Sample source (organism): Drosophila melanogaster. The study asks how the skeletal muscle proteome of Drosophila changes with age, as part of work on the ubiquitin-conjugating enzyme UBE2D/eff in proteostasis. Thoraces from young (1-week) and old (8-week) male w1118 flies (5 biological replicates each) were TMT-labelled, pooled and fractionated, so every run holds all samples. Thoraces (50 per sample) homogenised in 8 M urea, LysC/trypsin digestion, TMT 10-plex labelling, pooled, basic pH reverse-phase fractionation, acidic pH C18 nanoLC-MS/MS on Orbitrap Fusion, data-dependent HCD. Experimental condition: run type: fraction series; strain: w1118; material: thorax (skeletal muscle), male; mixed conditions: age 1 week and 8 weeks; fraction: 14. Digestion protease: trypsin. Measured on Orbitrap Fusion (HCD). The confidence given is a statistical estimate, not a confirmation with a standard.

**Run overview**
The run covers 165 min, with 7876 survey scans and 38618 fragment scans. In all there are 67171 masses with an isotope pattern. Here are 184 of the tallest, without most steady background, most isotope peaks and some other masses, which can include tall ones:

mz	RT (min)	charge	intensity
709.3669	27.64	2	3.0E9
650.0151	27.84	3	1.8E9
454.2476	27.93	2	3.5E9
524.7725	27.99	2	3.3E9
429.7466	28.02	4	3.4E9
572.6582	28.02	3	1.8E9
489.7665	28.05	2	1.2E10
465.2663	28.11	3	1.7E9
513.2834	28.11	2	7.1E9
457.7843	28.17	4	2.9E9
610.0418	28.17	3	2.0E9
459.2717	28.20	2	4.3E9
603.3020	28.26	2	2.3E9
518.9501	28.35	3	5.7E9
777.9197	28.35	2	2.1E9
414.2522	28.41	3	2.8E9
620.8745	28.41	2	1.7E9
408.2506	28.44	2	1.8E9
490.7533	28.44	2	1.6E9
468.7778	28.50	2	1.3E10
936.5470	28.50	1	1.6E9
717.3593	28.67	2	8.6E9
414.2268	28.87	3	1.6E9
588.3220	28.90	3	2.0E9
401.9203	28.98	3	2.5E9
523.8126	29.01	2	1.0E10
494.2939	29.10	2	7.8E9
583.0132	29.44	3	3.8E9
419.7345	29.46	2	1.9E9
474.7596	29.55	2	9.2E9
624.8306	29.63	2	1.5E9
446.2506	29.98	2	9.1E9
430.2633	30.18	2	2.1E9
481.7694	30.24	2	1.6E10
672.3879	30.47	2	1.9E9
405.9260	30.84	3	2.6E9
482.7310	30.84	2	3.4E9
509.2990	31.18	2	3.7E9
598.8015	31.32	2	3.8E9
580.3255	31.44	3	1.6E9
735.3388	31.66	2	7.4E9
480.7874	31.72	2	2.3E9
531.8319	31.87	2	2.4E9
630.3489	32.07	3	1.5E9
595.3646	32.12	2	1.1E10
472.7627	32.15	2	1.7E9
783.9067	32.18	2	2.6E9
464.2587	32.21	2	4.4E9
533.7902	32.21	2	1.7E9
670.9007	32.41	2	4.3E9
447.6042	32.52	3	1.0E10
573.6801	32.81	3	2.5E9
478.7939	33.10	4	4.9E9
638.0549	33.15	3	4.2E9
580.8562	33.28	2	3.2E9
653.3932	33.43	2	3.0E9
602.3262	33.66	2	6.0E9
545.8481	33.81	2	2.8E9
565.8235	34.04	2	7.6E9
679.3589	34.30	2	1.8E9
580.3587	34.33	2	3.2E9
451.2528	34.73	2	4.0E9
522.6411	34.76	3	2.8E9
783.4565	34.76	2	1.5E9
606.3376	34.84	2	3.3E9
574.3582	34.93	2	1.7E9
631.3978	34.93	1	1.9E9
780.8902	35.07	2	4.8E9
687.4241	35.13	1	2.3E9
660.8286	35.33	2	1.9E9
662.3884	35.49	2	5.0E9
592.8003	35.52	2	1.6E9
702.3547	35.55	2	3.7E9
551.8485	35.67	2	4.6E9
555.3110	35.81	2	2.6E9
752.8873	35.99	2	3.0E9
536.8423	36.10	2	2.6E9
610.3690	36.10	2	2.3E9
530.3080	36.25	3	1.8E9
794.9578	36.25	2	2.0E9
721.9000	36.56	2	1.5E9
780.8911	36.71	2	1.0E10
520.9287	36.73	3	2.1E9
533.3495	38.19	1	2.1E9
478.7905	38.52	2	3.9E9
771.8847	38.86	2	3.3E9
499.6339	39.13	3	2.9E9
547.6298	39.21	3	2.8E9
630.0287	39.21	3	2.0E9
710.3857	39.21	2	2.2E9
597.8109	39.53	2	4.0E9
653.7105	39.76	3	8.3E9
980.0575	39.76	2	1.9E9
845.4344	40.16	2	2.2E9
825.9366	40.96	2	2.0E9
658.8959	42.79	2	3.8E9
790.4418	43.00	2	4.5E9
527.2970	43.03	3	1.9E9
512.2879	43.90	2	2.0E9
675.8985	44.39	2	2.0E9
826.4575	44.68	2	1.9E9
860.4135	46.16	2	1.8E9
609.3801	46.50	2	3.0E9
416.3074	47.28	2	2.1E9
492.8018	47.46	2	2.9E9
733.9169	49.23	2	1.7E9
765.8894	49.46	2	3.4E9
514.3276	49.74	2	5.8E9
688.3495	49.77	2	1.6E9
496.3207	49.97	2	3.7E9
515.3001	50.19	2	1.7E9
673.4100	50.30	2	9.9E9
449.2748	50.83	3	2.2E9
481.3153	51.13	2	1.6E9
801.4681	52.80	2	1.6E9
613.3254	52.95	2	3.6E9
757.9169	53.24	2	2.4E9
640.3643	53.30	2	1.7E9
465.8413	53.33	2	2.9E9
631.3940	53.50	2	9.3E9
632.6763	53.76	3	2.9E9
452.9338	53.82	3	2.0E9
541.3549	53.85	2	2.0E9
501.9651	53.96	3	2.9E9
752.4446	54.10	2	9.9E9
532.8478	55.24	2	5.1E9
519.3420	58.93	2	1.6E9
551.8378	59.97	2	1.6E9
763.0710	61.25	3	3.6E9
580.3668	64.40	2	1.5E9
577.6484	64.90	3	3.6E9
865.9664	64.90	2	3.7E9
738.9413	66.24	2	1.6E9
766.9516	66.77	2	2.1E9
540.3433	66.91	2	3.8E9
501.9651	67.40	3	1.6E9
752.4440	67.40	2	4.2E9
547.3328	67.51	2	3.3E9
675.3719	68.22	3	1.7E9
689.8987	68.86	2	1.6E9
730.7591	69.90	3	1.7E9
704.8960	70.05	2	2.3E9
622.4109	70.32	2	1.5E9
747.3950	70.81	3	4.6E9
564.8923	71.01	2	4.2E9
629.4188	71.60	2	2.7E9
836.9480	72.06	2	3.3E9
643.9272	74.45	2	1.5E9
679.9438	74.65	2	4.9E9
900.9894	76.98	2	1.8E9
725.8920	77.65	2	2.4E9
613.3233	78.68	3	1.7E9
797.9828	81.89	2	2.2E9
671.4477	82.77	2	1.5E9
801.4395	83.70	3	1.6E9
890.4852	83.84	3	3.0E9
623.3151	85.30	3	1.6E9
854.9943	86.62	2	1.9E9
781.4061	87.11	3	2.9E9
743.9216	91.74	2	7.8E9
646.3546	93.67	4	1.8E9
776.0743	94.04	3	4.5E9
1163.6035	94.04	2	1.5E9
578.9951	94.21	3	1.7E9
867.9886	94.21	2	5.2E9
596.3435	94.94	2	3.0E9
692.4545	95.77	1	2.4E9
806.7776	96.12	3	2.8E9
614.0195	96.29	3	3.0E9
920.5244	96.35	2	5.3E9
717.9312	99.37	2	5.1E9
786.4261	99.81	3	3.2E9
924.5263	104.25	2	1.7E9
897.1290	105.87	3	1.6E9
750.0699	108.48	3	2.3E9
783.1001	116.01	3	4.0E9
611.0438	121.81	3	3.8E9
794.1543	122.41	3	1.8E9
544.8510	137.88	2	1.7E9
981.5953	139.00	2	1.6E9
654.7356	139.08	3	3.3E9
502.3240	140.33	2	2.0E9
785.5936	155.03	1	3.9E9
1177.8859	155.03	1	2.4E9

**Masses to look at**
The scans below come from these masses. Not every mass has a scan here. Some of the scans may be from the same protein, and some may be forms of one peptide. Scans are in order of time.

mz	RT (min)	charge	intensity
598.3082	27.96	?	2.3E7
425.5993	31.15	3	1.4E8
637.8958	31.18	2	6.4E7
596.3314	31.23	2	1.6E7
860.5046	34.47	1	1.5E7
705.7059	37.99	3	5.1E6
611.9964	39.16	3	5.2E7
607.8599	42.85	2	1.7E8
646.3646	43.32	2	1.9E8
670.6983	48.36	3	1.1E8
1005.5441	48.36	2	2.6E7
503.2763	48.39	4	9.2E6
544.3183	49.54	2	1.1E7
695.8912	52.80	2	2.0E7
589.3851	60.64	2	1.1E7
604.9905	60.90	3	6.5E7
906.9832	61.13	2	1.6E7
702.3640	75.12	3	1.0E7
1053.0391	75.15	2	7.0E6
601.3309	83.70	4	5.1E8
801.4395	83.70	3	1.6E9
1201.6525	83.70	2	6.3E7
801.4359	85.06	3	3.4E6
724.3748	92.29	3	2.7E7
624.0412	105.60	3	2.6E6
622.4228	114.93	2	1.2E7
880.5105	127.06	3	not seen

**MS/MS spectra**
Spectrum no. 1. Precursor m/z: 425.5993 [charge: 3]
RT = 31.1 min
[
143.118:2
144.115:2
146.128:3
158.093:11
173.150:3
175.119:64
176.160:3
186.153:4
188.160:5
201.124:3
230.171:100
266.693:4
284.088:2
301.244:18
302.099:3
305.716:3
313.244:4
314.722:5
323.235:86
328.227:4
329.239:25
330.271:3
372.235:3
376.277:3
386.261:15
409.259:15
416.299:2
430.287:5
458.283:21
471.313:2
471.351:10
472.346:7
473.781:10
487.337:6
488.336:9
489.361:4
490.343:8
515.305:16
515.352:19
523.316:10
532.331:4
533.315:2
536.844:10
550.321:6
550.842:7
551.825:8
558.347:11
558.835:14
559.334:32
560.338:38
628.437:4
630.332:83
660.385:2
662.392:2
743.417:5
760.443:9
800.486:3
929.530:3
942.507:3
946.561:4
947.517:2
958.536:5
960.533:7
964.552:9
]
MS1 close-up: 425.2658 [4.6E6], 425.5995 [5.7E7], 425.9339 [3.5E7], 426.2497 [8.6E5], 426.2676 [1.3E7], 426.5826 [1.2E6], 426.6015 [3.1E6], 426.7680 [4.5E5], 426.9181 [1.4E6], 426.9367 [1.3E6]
Call: (tmt)-DIGDLK(tmt)R
P(correct): 0.98
Marked peaks:
y1: 175.119
y2^2: 266.693
y3^2: 323.235
y5^2: 409.259
b2: 458.283
b3: 515.305
b4: 630.332
b5: 743.417
b6^2: 550.842
y1-NH3: 158.093
y2-NH3: 515.352
y3-NH3: 628.437
y3-NH3^2: 314.722
y4-NH3^2: 372.235
y5-NH3: 800.486
a2: 430.287
int(LK(tmt)): 471.351
tag ion: 230.171

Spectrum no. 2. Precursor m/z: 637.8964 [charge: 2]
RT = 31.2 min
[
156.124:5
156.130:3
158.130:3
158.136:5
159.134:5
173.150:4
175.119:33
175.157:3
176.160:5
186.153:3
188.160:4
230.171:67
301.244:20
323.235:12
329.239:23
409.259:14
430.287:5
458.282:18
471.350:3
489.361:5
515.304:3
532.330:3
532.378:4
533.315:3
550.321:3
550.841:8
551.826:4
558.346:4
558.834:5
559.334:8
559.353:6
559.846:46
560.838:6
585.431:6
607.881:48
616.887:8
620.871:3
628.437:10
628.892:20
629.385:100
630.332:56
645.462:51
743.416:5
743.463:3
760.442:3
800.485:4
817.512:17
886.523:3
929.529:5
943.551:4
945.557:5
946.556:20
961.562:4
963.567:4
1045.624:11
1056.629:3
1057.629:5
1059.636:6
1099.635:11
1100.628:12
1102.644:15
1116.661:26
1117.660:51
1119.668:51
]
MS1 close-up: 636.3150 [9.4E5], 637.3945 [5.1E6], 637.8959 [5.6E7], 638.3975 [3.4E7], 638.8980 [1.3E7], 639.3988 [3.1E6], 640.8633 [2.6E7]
Same neutral mass as scan 1, at another charge and at about the same time. Recurring here: scan 1's b2, b3, b4, b5, b6^2, y1 and y5^2.
Call: (tmt)-DIGDLK(tmt)R
P(correct): 0.90
Marked peaks:
y1: 175.119
y2: 532.378
y3: 645.462
y5: 817.512
y5^2: 409.259
b2: 458.282
b3: 515.304
b4: 630.332
b5: 743.416
b6^2: 550.841
y3-NH3: 628.437
y4-NH3: 743.463
y5-NH3: 800.485
a2: 430.287
precursor-H2O^2: 628.892
precursor-NH3^2: 629.385
tag ion: 230.171

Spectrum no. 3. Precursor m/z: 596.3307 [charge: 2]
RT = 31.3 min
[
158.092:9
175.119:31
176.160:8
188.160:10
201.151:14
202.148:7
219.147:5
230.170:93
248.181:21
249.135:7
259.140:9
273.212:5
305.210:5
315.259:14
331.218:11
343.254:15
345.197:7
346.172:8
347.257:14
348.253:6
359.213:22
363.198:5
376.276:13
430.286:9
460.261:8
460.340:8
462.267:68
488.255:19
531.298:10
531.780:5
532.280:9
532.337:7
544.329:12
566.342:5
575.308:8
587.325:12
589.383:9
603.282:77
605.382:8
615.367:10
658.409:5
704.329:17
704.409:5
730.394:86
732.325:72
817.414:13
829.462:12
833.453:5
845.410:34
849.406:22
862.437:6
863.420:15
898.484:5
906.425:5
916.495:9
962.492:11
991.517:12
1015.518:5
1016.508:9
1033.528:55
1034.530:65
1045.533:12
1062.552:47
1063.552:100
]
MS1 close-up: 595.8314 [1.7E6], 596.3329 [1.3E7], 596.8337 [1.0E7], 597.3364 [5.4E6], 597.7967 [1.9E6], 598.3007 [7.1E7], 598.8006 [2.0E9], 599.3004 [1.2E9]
Call: (tmt)-LSNADVSTR
P(correct): 0.99
Marked peaks:
y1: 175.119
y3: 363.198
y4: 462.267
y8: 849.406
b1: 343.254
b2: 430.286
b3: 544.329
b4: 615.367
b5: 730.394
b6: 829.462
b7: 916.495
y1-NH3: 158.092
y2-NH3: 259.140
y3-NH3: 346.172
b7-H2O: 898.484
a1: 315.259
precursor-H2O^2: 587.325
tag ion: 230.170

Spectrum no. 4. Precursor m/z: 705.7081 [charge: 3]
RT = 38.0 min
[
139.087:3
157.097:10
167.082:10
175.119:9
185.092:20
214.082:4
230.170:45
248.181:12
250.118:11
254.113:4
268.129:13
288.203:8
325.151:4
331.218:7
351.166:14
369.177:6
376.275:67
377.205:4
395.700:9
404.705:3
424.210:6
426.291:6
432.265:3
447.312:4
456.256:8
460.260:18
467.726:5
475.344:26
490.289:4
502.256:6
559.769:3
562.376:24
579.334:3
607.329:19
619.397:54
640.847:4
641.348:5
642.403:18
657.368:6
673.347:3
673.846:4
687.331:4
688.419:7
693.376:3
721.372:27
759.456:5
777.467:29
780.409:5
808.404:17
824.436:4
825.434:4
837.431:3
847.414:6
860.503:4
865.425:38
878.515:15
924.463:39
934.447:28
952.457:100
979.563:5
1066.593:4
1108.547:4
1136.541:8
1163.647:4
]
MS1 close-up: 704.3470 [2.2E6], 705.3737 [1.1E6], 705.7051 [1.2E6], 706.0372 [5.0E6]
Call: (tmt)-TEFNSGSPSTTASGSVK(tmt)
P(correct): 0.90
Marked peaks:
y1: 376.275
y2: 475.344
y3: 562.376
y4: 619.397
y6: 777.467
y7: 878.515
y8: 979.563
y8^2: 490.289
y9: 1066.593
y10: 1163.647
b1: 331.218
b2: 460.260
b3: 607.329
b4: 721.372
b5: 808.404
b6: 865.425
b7: 952.457
b9: 1136.541
y5-H2O: 688.419
y6-H2O: 759.456
y7-H2O: 860.503
b6-H2O: 847.414
b7-H2O: 934.447
a2: 432.265
a3: 579.334
a4: 693.376
a5: 780.409
a6: 837.431
a7: 924.463
a9: 1108.547
int(SP-CO): 157.097
int(SP-H2O): 167.082
int(SP): 185.092
tag ion: 230.170

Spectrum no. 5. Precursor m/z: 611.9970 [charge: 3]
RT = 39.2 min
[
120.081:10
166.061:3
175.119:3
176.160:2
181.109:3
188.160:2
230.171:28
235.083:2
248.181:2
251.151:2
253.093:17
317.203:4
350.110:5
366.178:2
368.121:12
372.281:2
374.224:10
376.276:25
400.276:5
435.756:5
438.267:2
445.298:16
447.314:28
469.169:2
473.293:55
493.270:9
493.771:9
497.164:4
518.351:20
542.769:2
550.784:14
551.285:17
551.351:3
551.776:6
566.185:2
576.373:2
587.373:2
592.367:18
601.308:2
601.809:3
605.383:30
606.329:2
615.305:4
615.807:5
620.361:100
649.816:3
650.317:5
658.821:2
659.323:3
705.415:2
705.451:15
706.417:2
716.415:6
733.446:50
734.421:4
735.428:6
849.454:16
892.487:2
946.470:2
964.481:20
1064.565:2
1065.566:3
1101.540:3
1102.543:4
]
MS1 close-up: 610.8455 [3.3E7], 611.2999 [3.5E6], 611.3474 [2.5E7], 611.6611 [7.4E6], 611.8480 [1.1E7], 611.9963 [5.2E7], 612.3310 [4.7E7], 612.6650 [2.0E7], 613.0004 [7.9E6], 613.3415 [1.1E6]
Call: (tmt)-SGVFIHDDESAAK(tmt)
P(correct): 0.99
Marked peaks:
y1: 376.276
y2: 447.314
y3: 518.351
y4: 605.383
y5: 734.421
y6: 849.454
y7: 964.481
y8: 1101.540
b1: 317.203
b2: 374.224
b3: 473.293
b4: 620.361
b5: 733.446
b6^2: 435.756
b7^2: 493.270
b8^2: 550.784
b9^2: 615.305
b10^2: 658.821
y4-H2O: 587.373
y5-H2O: 716.415
y7-H2O: 946.470
b10-H2O^2: 649.816
a3: 445.298
a4: 592.367
a5: 705.451
int(IH): 251.151
int(HD): 253.093
int(IHD): 366.178
int(HDD): 368.121
int(HDDE): 497.164
immonium F: 120.081
tag ion: 230.171
b7^2 isotope: 493.771
b8^2 isotope: 551.285
b9^2 isotope: 615.807
b10^2 isotope: 659.323
y8 isotope: 1102.543

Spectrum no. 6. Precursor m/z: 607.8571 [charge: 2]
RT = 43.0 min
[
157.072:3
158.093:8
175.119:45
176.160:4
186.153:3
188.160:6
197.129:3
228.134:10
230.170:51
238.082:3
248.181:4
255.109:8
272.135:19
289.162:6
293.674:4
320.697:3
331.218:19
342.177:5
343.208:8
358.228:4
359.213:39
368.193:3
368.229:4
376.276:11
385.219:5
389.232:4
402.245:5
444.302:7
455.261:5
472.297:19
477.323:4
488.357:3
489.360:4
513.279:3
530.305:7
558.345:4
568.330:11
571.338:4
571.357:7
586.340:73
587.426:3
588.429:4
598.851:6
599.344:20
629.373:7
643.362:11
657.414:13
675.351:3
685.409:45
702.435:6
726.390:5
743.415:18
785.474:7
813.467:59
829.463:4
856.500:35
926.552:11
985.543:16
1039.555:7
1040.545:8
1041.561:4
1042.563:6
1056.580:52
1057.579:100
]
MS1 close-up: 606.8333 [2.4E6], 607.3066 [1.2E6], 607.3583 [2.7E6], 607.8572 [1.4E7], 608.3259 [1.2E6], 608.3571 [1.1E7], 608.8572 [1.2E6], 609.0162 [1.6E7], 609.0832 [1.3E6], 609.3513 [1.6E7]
Call: (tmt)-EINVQINR
P(correct): 0.99
Marked peaks:
y1: 175.119
y2: 289.162
y3: 402.245
y4: 530.305
y5: 629.373
y6: 743.415
y7: 856.500
b1: 359.213
b2: 472.297
b3: 586.340
b4: 685.409
b5: 813.467
b6: 926.552
y1-NH3: 158.093
y2-NH3: 272.135
y3-NH3: 385.219
y4-NH3: 513.279
y6-NH3: 726.390
b3-H2O: 568.330
a1: 331.218
a2: 444.302
a3: 558.345
a4: 657.414
a5: 785.474
precursor-H2O^2: 598.851
precursor-NH3^2: 599.344
int(IN): 228.134
int(NVQ): 342.177
int(INVQ): 455.261
tag ion: 230.170

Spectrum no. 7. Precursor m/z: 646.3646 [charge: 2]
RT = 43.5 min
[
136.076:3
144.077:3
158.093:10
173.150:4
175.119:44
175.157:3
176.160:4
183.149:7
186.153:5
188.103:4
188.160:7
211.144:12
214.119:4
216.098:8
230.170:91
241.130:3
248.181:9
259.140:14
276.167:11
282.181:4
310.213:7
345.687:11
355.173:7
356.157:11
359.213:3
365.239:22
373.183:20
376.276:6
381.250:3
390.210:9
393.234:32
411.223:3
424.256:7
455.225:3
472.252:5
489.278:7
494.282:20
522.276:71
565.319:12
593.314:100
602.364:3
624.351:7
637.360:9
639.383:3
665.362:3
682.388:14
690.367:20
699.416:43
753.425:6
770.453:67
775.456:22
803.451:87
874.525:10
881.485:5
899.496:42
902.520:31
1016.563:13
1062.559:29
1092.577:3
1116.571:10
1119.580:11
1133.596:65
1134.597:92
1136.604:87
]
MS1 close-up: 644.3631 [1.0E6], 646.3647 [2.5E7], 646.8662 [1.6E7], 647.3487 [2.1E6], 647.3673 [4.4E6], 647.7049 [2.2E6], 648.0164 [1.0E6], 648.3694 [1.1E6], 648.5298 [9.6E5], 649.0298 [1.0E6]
Call: (tmt)-YEAPLVNTR
P(correct): 0.99
Marked peaks:
y1: 175.119
y2: 276.167
y3: 390.210
y4: 489.278
y5: 602.364
y6: 699.416
y7: 770.453
y8: 899.496
b1: 393.234
b2: 522.276
b3: 593.314
b4: 690.367
b5: 803.451
b6: 902.520
b7: 1016.563
y1-NH3: 158.093
y2-NH3: 259.140
y3-NH3: 373.183
y4-NH3: 472.252
y6-NH3: 682.388
y7-NH3: 753.425
y8-H2O: 881.485
a1: 365.239
a2: 494.282
a3: 565.319
a5: 775.456
a6: 874.525
precursor-H2O^2: 637.360
int(PL-CO): 183.149
int(NT-CO): 188.103
int(PL): 211.144
int(VN): 214.119
int(NT): 216.098
int(APL): 282.181
int(PLV): 310.213
int(APLV): 381.250
int(EAPL): 411.223
int(PLVN): 424.256
immonium Y: 136.076
tag ion: 230.170

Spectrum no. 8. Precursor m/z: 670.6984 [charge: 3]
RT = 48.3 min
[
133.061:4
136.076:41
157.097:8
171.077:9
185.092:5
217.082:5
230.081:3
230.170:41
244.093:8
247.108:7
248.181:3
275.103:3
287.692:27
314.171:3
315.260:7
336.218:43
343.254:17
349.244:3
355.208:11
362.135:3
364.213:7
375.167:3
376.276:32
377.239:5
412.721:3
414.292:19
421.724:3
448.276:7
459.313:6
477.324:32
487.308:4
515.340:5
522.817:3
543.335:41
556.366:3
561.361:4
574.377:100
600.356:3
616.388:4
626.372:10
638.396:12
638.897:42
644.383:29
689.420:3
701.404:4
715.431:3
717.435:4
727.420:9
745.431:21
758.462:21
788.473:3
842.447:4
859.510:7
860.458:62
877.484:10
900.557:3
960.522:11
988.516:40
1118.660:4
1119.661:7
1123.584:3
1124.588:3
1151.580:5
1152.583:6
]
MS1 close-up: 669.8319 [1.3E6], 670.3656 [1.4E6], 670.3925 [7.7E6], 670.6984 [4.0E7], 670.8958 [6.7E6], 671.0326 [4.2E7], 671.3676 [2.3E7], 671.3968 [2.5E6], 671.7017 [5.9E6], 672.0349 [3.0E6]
Call: (tmt)-LAETTDQYTSPPTK(tmt)
P(correct): 0.99
Marked peaks:
y1: 376.276
y2: 477.324
y3: 574.377
y3^2: 287.692
y4^2: 336.218
y5: 758.462
y6: 859.510
b1: 343.254
b2: 414.292
b3: 543.335
b4: 644.383
b5: 745.431
b6: 860.458
b7: 988.516
b8: 1151.580
y2-H2O: 459.313
y3-H2O: 556.366
b4-H2O: 626.372
b5-H2O: 727.420
b6-H2O: 842.447
a1: 315.260
a3: 515.340
a4: 616.388
a5: 717.435
a7: 960.522
a8: 1123.584
int(SP-CO): 157.097
int(SP): 185.092
int(TD): 217.082
int(DQ): 244.093
immonium Y: 136.076
tag ion: 230.170
a8 isotope: 1124.588
b8 isotope: 1152.583

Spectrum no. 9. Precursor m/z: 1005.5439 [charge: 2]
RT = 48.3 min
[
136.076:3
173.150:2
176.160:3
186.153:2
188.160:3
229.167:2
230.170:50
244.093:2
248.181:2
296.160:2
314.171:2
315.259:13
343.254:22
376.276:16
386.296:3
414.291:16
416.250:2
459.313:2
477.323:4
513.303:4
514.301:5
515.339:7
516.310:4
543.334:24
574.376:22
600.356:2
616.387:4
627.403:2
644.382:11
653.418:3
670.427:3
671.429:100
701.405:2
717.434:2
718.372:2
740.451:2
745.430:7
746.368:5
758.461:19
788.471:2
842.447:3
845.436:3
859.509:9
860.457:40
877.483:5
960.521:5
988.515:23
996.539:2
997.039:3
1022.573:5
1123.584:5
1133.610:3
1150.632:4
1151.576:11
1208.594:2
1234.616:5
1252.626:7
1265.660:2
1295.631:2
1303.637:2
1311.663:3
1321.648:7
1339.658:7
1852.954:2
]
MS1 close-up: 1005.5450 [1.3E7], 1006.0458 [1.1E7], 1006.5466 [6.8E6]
Same neutral mass as scan 8, at another charge and at about the same time. Recurring here: that scan's b6, b7, b8, y1, y2, y3, y5 and y6.
Call: (tmt)-LAETTDQYTSPPTK(tmt)
P(correct): 0.99
Marked peaks:
y1: 376.276
y2: 477.323
y3: 574.376
y4: 671.429
y5: 758.461
y6: 859.509
y7: 1022.573
y8: 1150.632
y9: 1265.660
b1: 343.254
b2: 414.291
b3: 543.334
b4: 644.382
b5: 745.430
b6: 860.457
b7: 988.515
b8: 1151.576
b9: 1252.626
b10: 1339.658
y2-H2O: 459.313
y4-H2O: 653.418
y5-H2O: 740.451
y8-NH3: 1133.610
b6-H2O: 842.447
b9-H2O: 1234.616
b10-H2O: 1321.648
a1: 315.259
a2: 386.296
a3: 515.339
a4: 616.387
a5: 717.434
a7: 960.521
a8: 1123.584
a10: 1311.663
precursor-H2O^2: 996.539
precursor-NH3^2: 997.039
int(DQ): 244.093
int(PPT): 296.160
immonium Y: 136.076
tag ion: 230.170

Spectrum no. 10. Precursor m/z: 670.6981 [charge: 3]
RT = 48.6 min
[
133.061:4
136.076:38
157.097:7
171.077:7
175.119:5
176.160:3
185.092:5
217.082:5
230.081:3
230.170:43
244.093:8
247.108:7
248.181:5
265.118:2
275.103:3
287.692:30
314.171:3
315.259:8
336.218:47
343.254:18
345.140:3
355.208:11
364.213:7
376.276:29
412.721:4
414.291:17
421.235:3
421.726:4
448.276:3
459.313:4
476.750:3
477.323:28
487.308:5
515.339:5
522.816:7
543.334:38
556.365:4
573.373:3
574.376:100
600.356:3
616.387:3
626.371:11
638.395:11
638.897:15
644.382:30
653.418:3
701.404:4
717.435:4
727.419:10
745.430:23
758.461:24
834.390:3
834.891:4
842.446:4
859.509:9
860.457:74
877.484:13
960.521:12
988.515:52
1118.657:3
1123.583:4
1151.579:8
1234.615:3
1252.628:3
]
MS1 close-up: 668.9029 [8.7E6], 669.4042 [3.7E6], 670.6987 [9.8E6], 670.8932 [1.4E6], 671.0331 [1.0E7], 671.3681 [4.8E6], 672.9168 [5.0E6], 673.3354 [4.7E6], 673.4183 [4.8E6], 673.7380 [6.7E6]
Same neutral mass as scan 9, in a different charge state and at about the same time. Shared peaks include that scan's b7, b8, b9, y1, y2, y3, y5 and y6.
Call: (tmt)-LAETTDQYTSPPTK(tmt)
P(correct): 0.99
Marked peaks:
y1: 376.276
y2: 477.323
y3: 574.376
y3^2: 287.692
y4^2: 336.218
y5: 758.461
y6: 859.509
b1: 343.254
b2: 414.291
b3: 543.334
b4: 644.382
b5: 745.430
b6: 860.457
b7: 988.515
b8: 1151.579
b9: 1252.628
y2-H2O: 459.313
y3-H2O: 556.365
y4-H2O: 653.418
b4-H2O: 626.371
b5-H2O: 727.419
b6-H2O: 842.446
b9-H2O: 1234.615
a1: 315.259
a3: 515.339
a4: 616.387
a5: 717.435
a7: 960.521
a8: 1123.583
int(SP-CO): 157.097
int(SP): 185.092
int(TD): 217.082
int(DQ): 244.093
int(YT-H2O): 247.108
int(YT): 265.118
int(TDQ): 345.140
immonium Y: 136.076
tag ion: 230.170

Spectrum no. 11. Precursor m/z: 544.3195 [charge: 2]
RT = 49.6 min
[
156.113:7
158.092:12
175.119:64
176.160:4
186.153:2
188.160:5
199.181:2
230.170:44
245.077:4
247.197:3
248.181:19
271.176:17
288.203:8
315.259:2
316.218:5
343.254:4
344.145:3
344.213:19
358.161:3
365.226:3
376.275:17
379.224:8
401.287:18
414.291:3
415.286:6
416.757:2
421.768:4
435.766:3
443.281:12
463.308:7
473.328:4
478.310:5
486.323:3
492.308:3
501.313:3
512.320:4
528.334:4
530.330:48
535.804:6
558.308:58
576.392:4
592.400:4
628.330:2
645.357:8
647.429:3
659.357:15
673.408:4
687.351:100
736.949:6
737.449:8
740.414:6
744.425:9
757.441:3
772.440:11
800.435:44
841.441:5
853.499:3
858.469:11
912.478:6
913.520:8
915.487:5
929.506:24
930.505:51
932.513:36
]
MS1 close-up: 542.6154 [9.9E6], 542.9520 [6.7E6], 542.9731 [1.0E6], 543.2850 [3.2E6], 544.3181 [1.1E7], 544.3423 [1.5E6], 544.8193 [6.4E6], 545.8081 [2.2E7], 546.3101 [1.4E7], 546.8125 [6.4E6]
Call: (tmt)-NVDEILR
P(correct): 0.75
Not ruled out: (tmt)-NVDELLR (0.20)
I/L variants: identical fragment masses.
Marked peaks under the best match:
y1: 175.119
y2: 288.203
y3: 401.287
y4: 530.330
y5: 645.357
y6: 744.425
b1: 344.213
b2: 443.281
b3: 558.308
b4: 687.351
b5: 800.435
b6: 913.520
y1-NH3: 158.092
y2-NH3: 271.176
y4-H2O: 512.320
y5-NH3: 628.330
a1: 316.218
a2: 415.286
a4: 659.357
a5: 772.440
precursor-NH3^2: 535.804
int(DE): 245.077
int(VDE): 344.145
int(DEI): 358.161
tag ion: 230.170

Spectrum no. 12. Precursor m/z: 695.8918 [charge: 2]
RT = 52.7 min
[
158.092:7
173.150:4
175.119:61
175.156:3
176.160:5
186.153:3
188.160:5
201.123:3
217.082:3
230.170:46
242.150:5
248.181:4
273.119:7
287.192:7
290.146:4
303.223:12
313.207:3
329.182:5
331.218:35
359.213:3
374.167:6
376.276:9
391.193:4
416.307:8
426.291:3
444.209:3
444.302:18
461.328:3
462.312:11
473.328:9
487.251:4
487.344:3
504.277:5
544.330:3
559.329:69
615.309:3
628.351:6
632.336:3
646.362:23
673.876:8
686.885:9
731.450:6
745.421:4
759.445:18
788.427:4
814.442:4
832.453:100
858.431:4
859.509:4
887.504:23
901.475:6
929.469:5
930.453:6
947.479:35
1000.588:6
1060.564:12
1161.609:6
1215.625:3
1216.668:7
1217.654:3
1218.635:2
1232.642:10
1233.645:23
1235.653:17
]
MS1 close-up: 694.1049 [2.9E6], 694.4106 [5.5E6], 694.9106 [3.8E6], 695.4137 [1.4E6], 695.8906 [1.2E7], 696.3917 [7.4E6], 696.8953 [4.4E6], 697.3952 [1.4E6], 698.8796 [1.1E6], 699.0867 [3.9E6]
Call: (tmt)-TIDSLQLTDR
P(correct): 0.99
Marked peaks:
y1: 175.119
y2: 290.146
y3: 391.193
y4: 504.277
y5: 632.336
y6: 745.421
y7: 832.453
y8: 947.479
y9: 1060.564
b1: 331.218
b2: 444.302
b3: 559.329
b4: 646.362
b5: 759.445
b6: 887.504
b7: 1000.588
b9: 1216.668
y1-NH3: 158.092
y2-NH3: 273.119
y3-NH3: 374.167
y4-NH3: 487.251
y5-NH3: 615.309
y7-H2O: 814.442
y8-H2O: 929.469
y8-NH3: 930.453
b2-H2O: 426.291
b4-H2O: 628.351
a1: 303.223
a2: 416.307
a5: 731.450
a6: 859.509
precursor-H2O^2: 686.885
int(SL): 201.123
int(TD): 217.082
int(LQ): 242.150
int(SLQ): 329.182
int(DSLQ): 444.209
tag ion: 230.170

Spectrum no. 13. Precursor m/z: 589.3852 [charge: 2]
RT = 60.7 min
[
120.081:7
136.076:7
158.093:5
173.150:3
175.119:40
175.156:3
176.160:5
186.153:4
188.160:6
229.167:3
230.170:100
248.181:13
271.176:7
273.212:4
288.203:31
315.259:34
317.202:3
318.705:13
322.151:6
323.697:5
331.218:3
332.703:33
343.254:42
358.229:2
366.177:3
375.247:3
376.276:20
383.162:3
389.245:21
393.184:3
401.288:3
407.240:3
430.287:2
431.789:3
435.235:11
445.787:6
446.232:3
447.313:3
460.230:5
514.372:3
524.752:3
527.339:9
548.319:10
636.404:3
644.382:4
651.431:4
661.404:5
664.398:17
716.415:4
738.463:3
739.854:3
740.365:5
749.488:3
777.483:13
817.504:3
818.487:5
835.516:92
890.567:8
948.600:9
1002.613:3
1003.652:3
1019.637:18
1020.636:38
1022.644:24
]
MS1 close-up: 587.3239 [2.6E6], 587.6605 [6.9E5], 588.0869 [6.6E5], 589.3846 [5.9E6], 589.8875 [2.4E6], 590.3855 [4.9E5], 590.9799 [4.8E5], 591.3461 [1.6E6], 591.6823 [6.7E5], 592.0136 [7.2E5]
Call: (tmt)-LPSHLILR
P(correct): 0.99
Marked peaks:
y1: 175.119
y2: 288.203
y3: 401.288
y4: 514.372
y5: 651.431
y6: 738.463
y7: 835.516
b1: 343.254
b3: 527.339
b4: 664.398
b4^2: 332.703
b5: 777.483
b5^2: 389.245
b6: 890.567
b6^2: 445.787
b7: 1003.652
y1-NH3: 158.093
y2-NH3: 271.176
y7-H2O: 817.504
y7-NH3: 818.487
b4-H2O^2: 323.697
a1: 315.259
a4: 636.404
a5: 749.488
int(PSH): 322.151
int(PSHL): 435.235
int(PSHLI): 548.319
int(PSHLIL): 661.404
tag ion: 230.170

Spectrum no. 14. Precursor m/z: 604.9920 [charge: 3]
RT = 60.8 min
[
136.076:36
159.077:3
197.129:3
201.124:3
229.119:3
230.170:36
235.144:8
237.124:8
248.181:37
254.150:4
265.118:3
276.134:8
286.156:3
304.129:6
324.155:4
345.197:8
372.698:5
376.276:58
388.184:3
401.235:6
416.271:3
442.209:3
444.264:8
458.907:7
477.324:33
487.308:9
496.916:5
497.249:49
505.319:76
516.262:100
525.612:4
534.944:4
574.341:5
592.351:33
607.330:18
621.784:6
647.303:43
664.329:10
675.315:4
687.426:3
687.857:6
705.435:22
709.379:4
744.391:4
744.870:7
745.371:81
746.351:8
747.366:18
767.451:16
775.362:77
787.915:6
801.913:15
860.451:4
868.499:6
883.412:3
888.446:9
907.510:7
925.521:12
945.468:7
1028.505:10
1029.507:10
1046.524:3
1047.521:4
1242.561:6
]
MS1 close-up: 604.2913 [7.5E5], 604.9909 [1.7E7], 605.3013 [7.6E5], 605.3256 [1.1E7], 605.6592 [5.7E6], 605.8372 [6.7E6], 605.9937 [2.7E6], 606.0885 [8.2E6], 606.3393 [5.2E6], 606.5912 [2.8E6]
Call: (tmt)-GNDMQIGTYVEK(tmt)
P(correct): 0.99
Marked peaks:
y1: 376.276
y2: 505.319
y4: 767.451
y5: 868.499
y6: 925.521
b2: 401.235
b3: 516.262
b4: 647.303
b5: 775.362
b6: 888.446
b7: 945.468
b8: 1046.524
y2-H2O: 487.308
y6-H2O: 907.510
b8-H2O: 1028.505
a5: 747.366
a6: 860.451
int(GT): 159.077
int(VE-CO): 201.124
int(VE): 229.119
int(TY-CO): 237.124
int(TY): 265.118
immonium Y: 136.076
tag ion: 230.170
b8-H2O isotope: 1029.507
b8 isotope: 1047.521

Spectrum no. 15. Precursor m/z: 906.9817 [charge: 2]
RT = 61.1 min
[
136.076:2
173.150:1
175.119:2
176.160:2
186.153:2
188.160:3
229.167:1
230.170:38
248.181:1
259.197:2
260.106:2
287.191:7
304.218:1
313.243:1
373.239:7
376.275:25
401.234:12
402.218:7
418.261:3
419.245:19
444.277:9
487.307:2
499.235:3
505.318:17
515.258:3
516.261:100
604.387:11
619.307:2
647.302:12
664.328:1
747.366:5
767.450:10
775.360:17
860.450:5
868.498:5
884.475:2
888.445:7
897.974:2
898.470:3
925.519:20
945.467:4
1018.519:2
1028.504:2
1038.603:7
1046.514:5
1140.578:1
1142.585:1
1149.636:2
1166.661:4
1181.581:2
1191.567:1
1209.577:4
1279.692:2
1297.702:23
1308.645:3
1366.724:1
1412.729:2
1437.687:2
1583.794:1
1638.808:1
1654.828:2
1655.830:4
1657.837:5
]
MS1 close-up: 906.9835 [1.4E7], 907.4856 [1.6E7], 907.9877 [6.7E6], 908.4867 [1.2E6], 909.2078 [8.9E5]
Same neutral mass as scan 14, in a different charge state and at about the same time. Recurring here: that scan's b6, b7, b8, y1, y2, y4, y5 and y6.
Call: (tmt)-GNDMQIGTYVEK(tmt)
P(correct): 0.99
Marked peaks:
y1: 376.275
y2: 505.318
y3: 604.387
y4: 767.450
y5: 868.498
y6: 925.519
y7: 1038.603
y8: 1166.661
y9: 1297.702
y10: 1412.729
b1: 287.191
b2: 401.234
b3: 516.261
b4: 647.302
b5: 775.360
b6: 888.445
b7: 945.467
b8: 1046.514
b9: 1209.577
b10: 1308.645
b11: 1437.687
y2-H2O: 487.307
y8-NH3: 1149.636
y9-H2O: 1279.692
b3-NH3: 499.235
b8-H2O: 1028.504
b9-H2O: 1191.567
a1: 259.197
a2: 373.239
a4: 619.307
a5: 747.366
a6: 860.450
a8: 1018.519
a9: 1181.581
precursor-H2O^2: 897.974
precursor-NH3^2: 898.470
int(MQ): 260.106
immonium Y: 136.076
tag ion: 230.170

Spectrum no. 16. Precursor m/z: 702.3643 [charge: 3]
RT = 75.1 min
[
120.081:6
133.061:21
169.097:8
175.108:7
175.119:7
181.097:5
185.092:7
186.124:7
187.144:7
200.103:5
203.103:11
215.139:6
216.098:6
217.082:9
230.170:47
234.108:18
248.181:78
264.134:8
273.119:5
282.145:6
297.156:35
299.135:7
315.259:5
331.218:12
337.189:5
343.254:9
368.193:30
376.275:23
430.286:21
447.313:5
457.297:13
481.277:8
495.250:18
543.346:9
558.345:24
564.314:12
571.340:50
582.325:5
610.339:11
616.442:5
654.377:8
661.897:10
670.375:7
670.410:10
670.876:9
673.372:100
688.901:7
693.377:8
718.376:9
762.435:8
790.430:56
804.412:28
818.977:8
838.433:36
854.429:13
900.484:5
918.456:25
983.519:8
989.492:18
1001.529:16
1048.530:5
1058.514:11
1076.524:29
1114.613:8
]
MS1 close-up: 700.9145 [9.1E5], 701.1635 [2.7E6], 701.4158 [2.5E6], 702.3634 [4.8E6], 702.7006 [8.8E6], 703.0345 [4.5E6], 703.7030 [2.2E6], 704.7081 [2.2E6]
Call: (tmt)-TVQDMNASPAQAITITTN
P(correct): 0.99
Marked peaks:
y1: 133.061
y2: 234.108
b1: 331.218
b2: 430.286
b3: 558.345
b4: 673.372
b5: 804.412
b6: 918.456
b7: 989.492
b8: 1076.524
y2-H2O: 216.098
y2-NH3: 217.082
b8-H2O: 1058.514
a8: 1048.530
int(NAS): 273.119
int(PAQ): 297.156
int(PAQA): 368.193
int(PAQAI): 481.277
int(PAQAIT): 582.325
tag ion: 230.170

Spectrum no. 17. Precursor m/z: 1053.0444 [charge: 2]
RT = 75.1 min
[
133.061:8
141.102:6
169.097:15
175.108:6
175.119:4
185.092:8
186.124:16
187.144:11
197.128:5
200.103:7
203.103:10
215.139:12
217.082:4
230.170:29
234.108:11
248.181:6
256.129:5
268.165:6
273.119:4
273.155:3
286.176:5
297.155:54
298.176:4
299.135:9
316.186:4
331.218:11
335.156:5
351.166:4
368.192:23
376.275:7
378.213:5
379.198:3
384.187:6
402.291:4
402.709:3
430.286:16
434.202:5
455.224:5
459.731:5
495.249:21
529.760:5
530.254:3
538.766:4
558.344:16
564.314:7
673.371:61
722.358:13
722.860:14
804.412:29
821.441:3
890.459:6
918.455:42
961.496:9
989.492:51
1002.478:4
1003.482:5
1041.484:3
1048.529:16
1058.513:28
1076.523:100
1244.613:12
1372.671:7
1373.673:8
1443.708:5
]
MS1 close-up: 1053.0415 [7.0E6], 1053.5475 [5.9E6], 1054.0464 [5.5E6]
The same neutral mass as scan 16, in a different charge state and at about the same time. The peaks in common include scan 16's b3, b4, b5, b6, b7, b8, y1 and y2.
Call: (tmt)-TVQDMNASPAQAITITTN
P(correct): 0.99
Marked peaks:
y1: 133.061
y2: 234.108
y3: 335.156
b1: 331.218
b2: 430.286
b3: 558.344
b4: 673.371
b5: 804.412
b6: 918.455
b7: 989.492
b8: 1076.523
b10: 1244.613
b11: 1372.671
b12: 1443.708
y2-NH3: 217.082
b8-H2O: 1058.513
a2: 402.291
a6: 890.459
a7: 961.496
a8: 1048.529
int(PA-CO): 141.102
int(PA): 169.097
int(TT-CO): 175.108
int(SP): 185.092
int(IT-CO): 187.144
int(IT-H2O): 197.128
int(AQ): 200.103
int(TT): 203.103
int(IT): 215.139
int(ASP): 256.129
int(AIT-H2O): 268.165
int(NAS): 273.119
int(AIT): 286.176
int(PAQ): 297.155
int(TIT-H2O): 298.176
int(TIT): 316.186
int(PAQA): 368.192
int(SPAQ): 384.187
tag ion: 230.170
b11 isotope: 1373.673

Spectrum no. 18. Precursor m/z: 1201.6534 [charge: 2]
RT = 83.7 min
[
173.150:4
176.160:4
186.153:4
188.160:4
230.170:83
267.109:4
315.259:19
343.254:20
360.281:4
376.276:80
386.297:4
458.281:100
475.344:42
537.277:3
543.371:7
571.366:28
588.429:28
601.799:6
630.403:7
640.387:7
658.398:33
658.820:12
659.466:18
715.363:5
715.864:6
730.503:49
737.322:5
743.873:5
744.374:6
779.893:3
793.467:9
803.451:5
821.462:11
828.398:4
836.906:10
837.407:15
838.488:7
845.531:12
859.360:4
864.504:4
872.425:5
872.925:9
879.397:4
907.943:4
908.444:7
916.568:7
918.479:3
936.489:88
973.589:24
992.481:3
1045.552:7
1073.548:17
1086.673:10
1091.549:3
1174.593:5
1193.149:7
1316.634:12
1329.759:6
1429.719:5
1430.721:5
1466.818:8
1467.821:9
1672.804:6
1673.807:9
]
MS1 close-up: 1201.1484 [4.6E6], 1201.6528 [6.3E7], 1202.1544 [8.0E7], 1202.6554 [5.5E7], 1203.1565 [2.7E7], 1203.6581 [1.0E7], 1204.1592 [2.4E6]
Call: (tmt)-IDLSYDHENLGADAALVK(tmt)
P(correct): 0.99
Marked peaks:
y1: 376.276
y2: 475.344
y3: 588.429
y4: 659.466
y5: 730.503
y6: 845.531
y7: 916.568
y8: 973.589
y9: 1086.673
y11: 1329.759
y12: 1466.818
b1: 343.254
b2: 458.281
b3: 571.366
b4: 658.398
b5: 821.462
b6: 936.489
b7: 1073.548
b9: 1316.634
b9^2: 658.820
b10: 1429.719
b10^2: 715.363
b11^2: 743.873
b13: 1672.804
b13^2: 836.906
b14^2: 872.425
b15^2: 907.943
b4-H2O: 640.387
b5-H2O: 803.451
b6-H2O: 918.479
b13-NH3^2: 828.398
a1: 315.259
a3: 543.371
a4: 630.403
a5: 793.467
a7: 1045.552
precursor-NH3^2: 1193.149
int(HE): 267.109
tag ion: 230.170
b10^2 isotope: 715.864
b11^2 isotope: 744.374
b13^2 isotope: 837.407
b14^2 isotope: 872.925
b15^2 isotope: 908.444
b10 isotope: 1430.721
y12 isotope: 1467.821
b13 isotope: 1673.807

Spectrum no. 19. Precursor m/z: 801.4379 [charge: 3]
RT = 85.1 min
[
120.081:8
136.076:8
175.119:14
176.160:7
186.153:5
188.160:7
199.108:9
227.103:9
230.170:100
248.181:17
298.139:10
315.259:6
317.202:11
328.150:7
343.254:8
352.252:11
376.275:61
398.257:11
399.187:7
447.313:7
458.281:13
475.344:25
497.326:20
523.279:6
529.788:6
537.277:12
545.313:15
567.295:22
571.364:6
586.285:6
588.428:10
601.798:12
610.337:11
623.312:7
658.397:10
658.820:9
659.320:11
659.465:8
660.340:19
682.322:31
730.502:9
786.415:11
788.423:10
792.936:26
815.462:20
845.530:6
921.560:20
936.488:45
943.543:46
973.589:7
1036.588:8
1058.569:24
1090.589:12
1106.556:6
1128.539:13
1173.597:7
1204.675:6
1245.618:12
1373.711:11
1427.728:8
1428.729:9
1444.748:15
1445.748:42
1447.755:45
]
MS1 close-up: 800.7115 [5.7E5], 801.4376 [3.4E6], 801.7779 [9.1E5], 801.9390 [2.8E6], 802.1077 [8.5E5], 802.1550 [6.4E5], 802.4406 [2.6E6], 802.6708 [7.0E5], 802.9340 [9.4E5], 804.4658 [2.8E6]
The same neutral mass as scan 18, at another charge. The peaks in common include that scan's b9^2, y1, y2, y3, y4, y5, y6 and y8.
Call: (tmt)-IDLSYDHENLGADAALVK(tmt)
P(correct): 0.99
Marked peaks:
y1: 376.275
y2: 475.344
y3: 588.428
y4: 659.465
y5: 730.502
y6: 845.530
y8: 973.589
b1: 343.254
b2: 458.281
b3: 571.364
b4: 658.397
b6: 936.488
b7^2: 537.277
b8^2: 601.798
b9^2: 658.820
a1: 315.259
immonium Y: 136.076
tag ion: 230.170
b9^2 isotope: 659.320

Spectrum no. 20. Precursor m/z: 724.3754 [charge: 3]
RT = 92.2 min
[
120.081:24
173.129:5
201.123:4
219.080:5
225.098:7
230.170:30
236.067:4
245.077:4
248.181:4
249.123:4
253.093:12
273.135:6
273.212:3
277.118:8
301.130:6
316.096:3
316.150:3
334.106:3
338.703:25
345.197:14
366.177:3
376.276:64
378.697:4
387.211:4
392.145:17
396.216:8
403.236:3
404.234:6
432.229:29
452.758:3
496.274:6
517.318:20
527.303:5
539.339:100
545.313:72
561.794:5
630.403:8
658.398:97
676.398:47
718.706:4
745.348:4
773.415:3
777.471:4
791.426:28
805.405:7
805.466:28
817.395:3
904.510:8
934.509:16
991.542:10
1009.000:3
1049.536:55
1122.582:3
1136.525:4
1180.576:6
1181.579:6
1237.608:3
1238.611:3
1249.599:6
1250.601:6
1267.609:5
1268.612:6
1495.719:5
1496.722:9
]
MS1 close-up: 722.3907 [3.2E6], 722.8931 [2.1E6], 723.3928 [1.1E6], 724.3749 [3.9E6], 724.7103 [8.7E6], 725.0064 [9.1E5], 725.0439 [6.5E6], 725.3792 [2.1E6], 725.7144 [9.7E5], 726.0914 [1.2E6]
Call: (tmt)-DSIIFEDMSLDHYK(tmt)
P(correct): 0.99
Marked peaks:
y1: 376.276
y2: 539.339
y3: 676.398
y3^2: 338.703
y4: 791.426
y4^2: 396.216
y5: 904.510
y5^2: 452.758
y6: 991.542
y6^2: 496.274
y7: 1122.582
y7^2: 561.794
y8: 1237.608
b1: 345.197
b2: 432.229
b3: 545.313
b4: 658.398
b5: 805.466
b6: 934.509
b7: 1049.536
b8: 1180.576
b9: 1267.609
b11: 1495.719
y4-H2O: 773.415
y4-H2O^2: 387.211
b3-H2O: 527.303
b9-H2O: 1249.599
a2: 404.234
a3: 517.318
a4: 630.403
a5: 777.471
precursor-NH3^3: 718.706
int(SI-CO): 173.129
int(SI): 201.123
int(MS): 219.080
int(DH-CO): 225.098
int(ED): 245.077
int(FE-CO): 249.123
int(DH): 253.093
int(HY-CO): 273.135
int(FE): 277.118
int(HY): 301.130
int(DMS-H2O): 316.096
int(SLD): 316.150
int(DMS): 334.106
int(LDH): 366.177
int(FED): 392.145
immonium F: 120.081
tag ion: 230.170
b8 isotope: 1181.579
y8 isotope: 1238.611
b9-H2O isotope: 1250.601
b9 isotope: 1268.612
b11 isotope: 1496.722

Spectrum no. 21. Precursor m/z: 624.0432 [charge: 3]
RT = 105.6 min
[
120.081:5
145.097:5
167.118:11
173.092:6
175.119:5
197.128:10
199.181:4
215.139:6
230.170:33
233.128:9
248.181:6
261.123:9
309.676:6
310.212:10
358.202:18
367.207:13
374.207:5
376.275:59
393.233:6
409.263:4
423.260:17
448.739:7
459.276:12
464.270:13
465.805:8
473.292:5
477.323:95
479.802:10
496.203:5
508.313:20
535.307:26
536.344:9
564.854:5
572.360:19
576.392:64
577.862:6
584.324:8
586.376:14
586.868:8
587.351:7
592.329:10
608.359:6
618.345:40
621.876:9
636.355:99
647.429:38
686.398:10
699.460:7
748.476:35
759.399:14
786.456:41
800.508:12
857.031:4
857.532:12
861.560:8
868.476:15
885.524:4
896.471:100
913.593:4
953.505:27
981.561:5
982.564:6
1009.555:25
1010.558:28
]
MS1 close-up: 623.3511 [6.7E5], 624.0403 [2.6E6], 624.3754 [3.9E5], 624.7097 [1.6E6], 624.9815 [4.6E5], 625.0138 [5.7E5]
Call: (tmt)-YAATPYLLTAVTK(tmt)
P(correct): 0.99
Marked peaks:
y1: 376.275
y2: 477.323
y3: 576.392
y4: 647.429
y5: 748.476
y6: 861.560
b1: 393.233
b2: 464.270
b3: 535.307
b4: 636.355
b6: 896.471
b7: 1009.555
b4-H2O: 618.345
a4: 608.359
a6: 868.476
a7: 981.561
int(AT-CO): 145.097
int(AT): 173.092
int(LT-H2O): 197.128
int(LT): 215.139
int(PY-CO): 233.128
int(PY): 261.123
int(PYL): 374.207
tag ion: 230.170
b7 isotope: 1010.558

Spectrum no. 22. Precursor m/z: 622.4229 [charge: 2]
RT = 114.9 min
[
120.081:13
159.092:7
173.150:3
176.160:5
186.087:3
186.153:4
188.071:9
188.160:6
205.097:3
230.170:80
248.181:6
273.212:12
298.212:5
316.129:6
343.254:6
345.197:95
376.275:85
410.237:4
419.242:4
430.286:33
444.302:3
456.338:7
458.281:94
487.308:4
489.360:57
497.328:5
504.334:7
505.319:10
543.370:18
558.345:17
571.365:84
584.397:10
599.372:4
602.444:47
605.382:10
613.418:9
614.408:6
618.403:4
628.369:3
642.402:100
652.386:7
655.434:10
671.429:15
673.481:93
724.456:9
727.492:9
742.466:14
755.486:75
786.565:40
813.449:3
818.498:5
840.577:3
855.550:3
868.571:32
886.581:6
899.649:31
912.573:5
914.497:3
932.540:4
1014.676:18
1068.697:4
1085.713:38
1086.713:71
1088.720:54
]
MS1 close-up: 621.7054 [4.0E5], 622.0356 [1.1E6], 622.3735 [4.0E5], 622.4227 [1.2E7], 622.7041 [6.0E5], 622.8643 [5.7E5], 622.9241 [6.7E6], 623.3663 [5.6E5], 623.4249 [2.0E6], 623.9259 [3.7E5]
Call: (tmt)-DLIALLK(tmt)
P(correct): 0.80
Not ruled out: (tmt)-DILALLK(tmt) (0.15)
I/L variants: identical fragment masses.
Marked peaks under the best match:
y1: 376.275
y2: 489.360
y3: 602.444
y4: 673.481
y5: 786.565
y6: 899.649
b1: 345.197
b2: 458.281
b3: 571.365
b4: 642.402
b5: 755.486
b6: 868.571
a2: 430.286
a3: 543.370
a4: 614.408
a5: 727.492
a6: 840.577
precursor-H2O^2: 613.418
int(LIA): 298.212
tag ion: 230.170

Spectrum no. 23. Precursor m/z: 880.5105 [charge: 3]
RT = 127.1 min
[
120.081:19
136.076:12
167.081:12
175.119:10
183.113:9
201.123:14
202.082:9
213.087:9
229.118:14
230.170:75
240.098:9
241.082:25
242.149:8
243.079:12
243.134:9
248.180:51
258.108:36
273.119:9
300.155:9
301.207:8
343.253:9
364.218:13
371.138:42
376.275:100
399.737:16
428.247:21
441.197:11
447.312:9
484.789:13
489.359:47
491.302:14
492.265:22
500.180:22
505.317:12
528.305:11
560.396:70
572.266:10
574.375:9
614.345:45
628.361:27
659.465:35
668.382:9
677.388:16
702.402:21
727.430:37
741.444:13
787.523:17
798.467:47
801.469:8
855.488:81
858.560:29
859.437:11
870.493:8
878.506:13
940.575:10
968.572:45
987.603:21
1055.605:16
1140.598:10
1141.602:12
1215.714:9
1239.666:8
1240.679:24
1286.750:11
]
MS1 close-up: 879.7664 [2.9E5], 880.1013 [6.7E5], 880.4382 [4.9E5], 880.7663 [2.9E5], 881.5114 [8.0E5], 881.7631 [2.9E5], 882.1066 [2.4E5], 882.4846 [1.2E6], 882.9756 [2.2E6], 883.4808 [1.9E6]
Call: (tmt)-AAGGQIAGISGQLADLEAQVALK(tmt)
P(correct): 0.99
Marked peaks:
y1: 376.275
y2: 489.359
y3: 560.396
y4: 659.465
y5: 787.523
y6: 858.560
y7: 987.603
y9: 1215.714
y10: 1286.750
b1: 301.207
b5: 614.345
b6: 727.430
b7: 798.467
b8: 855.488
b9: 968.572
b10: 1055.605
b12: 1240.679
a9: 940.575
int(IS-H2O): 183.113
int(IS): 201.123
int(DL): 229.118
int(QI): 242.149
int(LE): 243.134
int(SGQ): 273.119
int(LAD): 300.155
tag ion: 230.170

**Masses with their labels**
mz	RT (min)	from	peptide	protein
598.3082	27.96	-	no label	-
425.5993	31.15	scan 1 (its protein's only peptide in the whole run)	(tmt)-DIGDLK(tmt)R	Heatr5 (rests on one peptide)
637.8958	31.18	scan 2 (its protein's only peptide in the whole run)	(tmt)-DIGDLK(tmt)R	Heatr5 (rests on one peptide)
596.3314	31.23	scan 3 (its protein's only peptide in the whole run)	(tmt)-LSNADVSTR	orion (rests on one peptide)
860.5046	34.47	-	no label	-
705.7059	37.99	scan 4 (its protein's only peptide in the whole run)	(tmt)-TEFNSGSPSTTASGSVK(tmt)	RE58929p (Q7JRE5) (rests on one peptide)
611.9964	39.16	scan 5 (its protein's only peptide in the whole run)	(tmt)-SGVFIHDDESAAK(tmt)	RE24176p (Q8IMF4) (rests on one peptide)
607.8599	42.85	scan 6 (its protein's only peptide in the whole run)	(tmt)-EINVQINR	Uncharacterized protein, isoform H (X2JEN5) (rests on one peptide)
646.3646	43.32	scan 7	(tmt)-YEAPLVNTR	ND-75
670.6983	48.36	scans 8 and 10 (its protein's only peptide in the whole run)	(tmt)-LAETTDQYTSPPTK(tmt)	Sccpdh2 (rests on one peptide)
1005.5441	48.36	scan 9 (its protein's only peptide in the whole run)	(tmt)-LAETTDQYTSPPTK(tmt)	Sccpdh2 (rests on one peptide)
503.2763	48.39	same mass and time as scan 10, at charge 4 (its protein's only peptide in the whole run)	(tmt)-LAETTDQYTSPPTK(tmt)	Sccpdh2 (rests on one peptide)
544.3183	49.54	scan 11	(tmt)-NVDEILR (I or L uncertain)	Prx6c
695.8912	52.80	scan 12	(tmt)-TIDSLQLTDR	Prx6c
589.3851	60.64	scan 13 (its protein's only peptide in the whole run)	(tmt)-LPSHLILR	dare (rests on one peptide)
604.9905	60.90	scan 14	(tmt)-GNDMQIGTYVEK(tmt)	ND-75
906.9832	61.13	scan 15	(tmt)-GNDMQIGTYVEK(tmt)	ND-75
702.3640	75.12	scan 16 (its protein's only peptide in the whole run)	(tmt)-TVQDMNASPAQAITITTN	wun (rests on one peptide)
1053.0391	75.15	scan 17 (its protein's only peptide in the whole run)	(tmt)-TVQDMNASPAQAITITTN	wun (rests on one peptide)
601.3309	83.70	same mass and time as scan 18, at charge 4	(tmt)-IDLSYDHENLGADAALVK(tmt)	ND-75
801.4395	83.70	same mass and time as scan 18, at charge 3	(tmt)-IDLSYDHENLGADAALVK(tmt)	ND-75
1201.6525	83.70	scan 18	(tmt)-IDLSYDHENLGADAALVK(tmt)	ND-75
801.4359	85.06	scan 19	(tmt)-IDLSYDHENLGADAALVK(tmt)	ND-75
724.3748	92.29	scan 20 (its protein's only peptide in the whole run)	(tmt)-DSIIFEDMSLDHYK(tmt)	IP11925p (Q9VBT8) (rests on one peptide)
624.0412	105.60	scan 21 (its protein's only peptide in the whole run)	(tmt)-YAATPYLLTAVTK(tmt)	LBR (rests on one peptide)
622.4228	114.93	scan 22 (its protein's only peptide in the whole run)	(tmt)-DLIALLK(tmt) (I or L uncertain)	HIPP1 (rests on one peptide)
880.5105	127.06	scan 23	(tmt)-AAGGQIAGISGQLADLEAQVALK(tmt)	ND-75

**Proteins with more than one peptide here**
- Scans 7, 14, 15, 18, 19 and 23: 4 peptides of NADH-ubiquinone oxidoreductase 75 kDa subunit, mitochondrial (ND-75, Q94511). These scans cover residues 215-226, 346-368, 420-428 and 447-464 of its 731 residues.
- Scans 11 and 12: 2 peptides of 1-Cys peroxiredoxin (Prx6c, Q9GPQ0). These scans cover residues 151-167 of its 220 residues.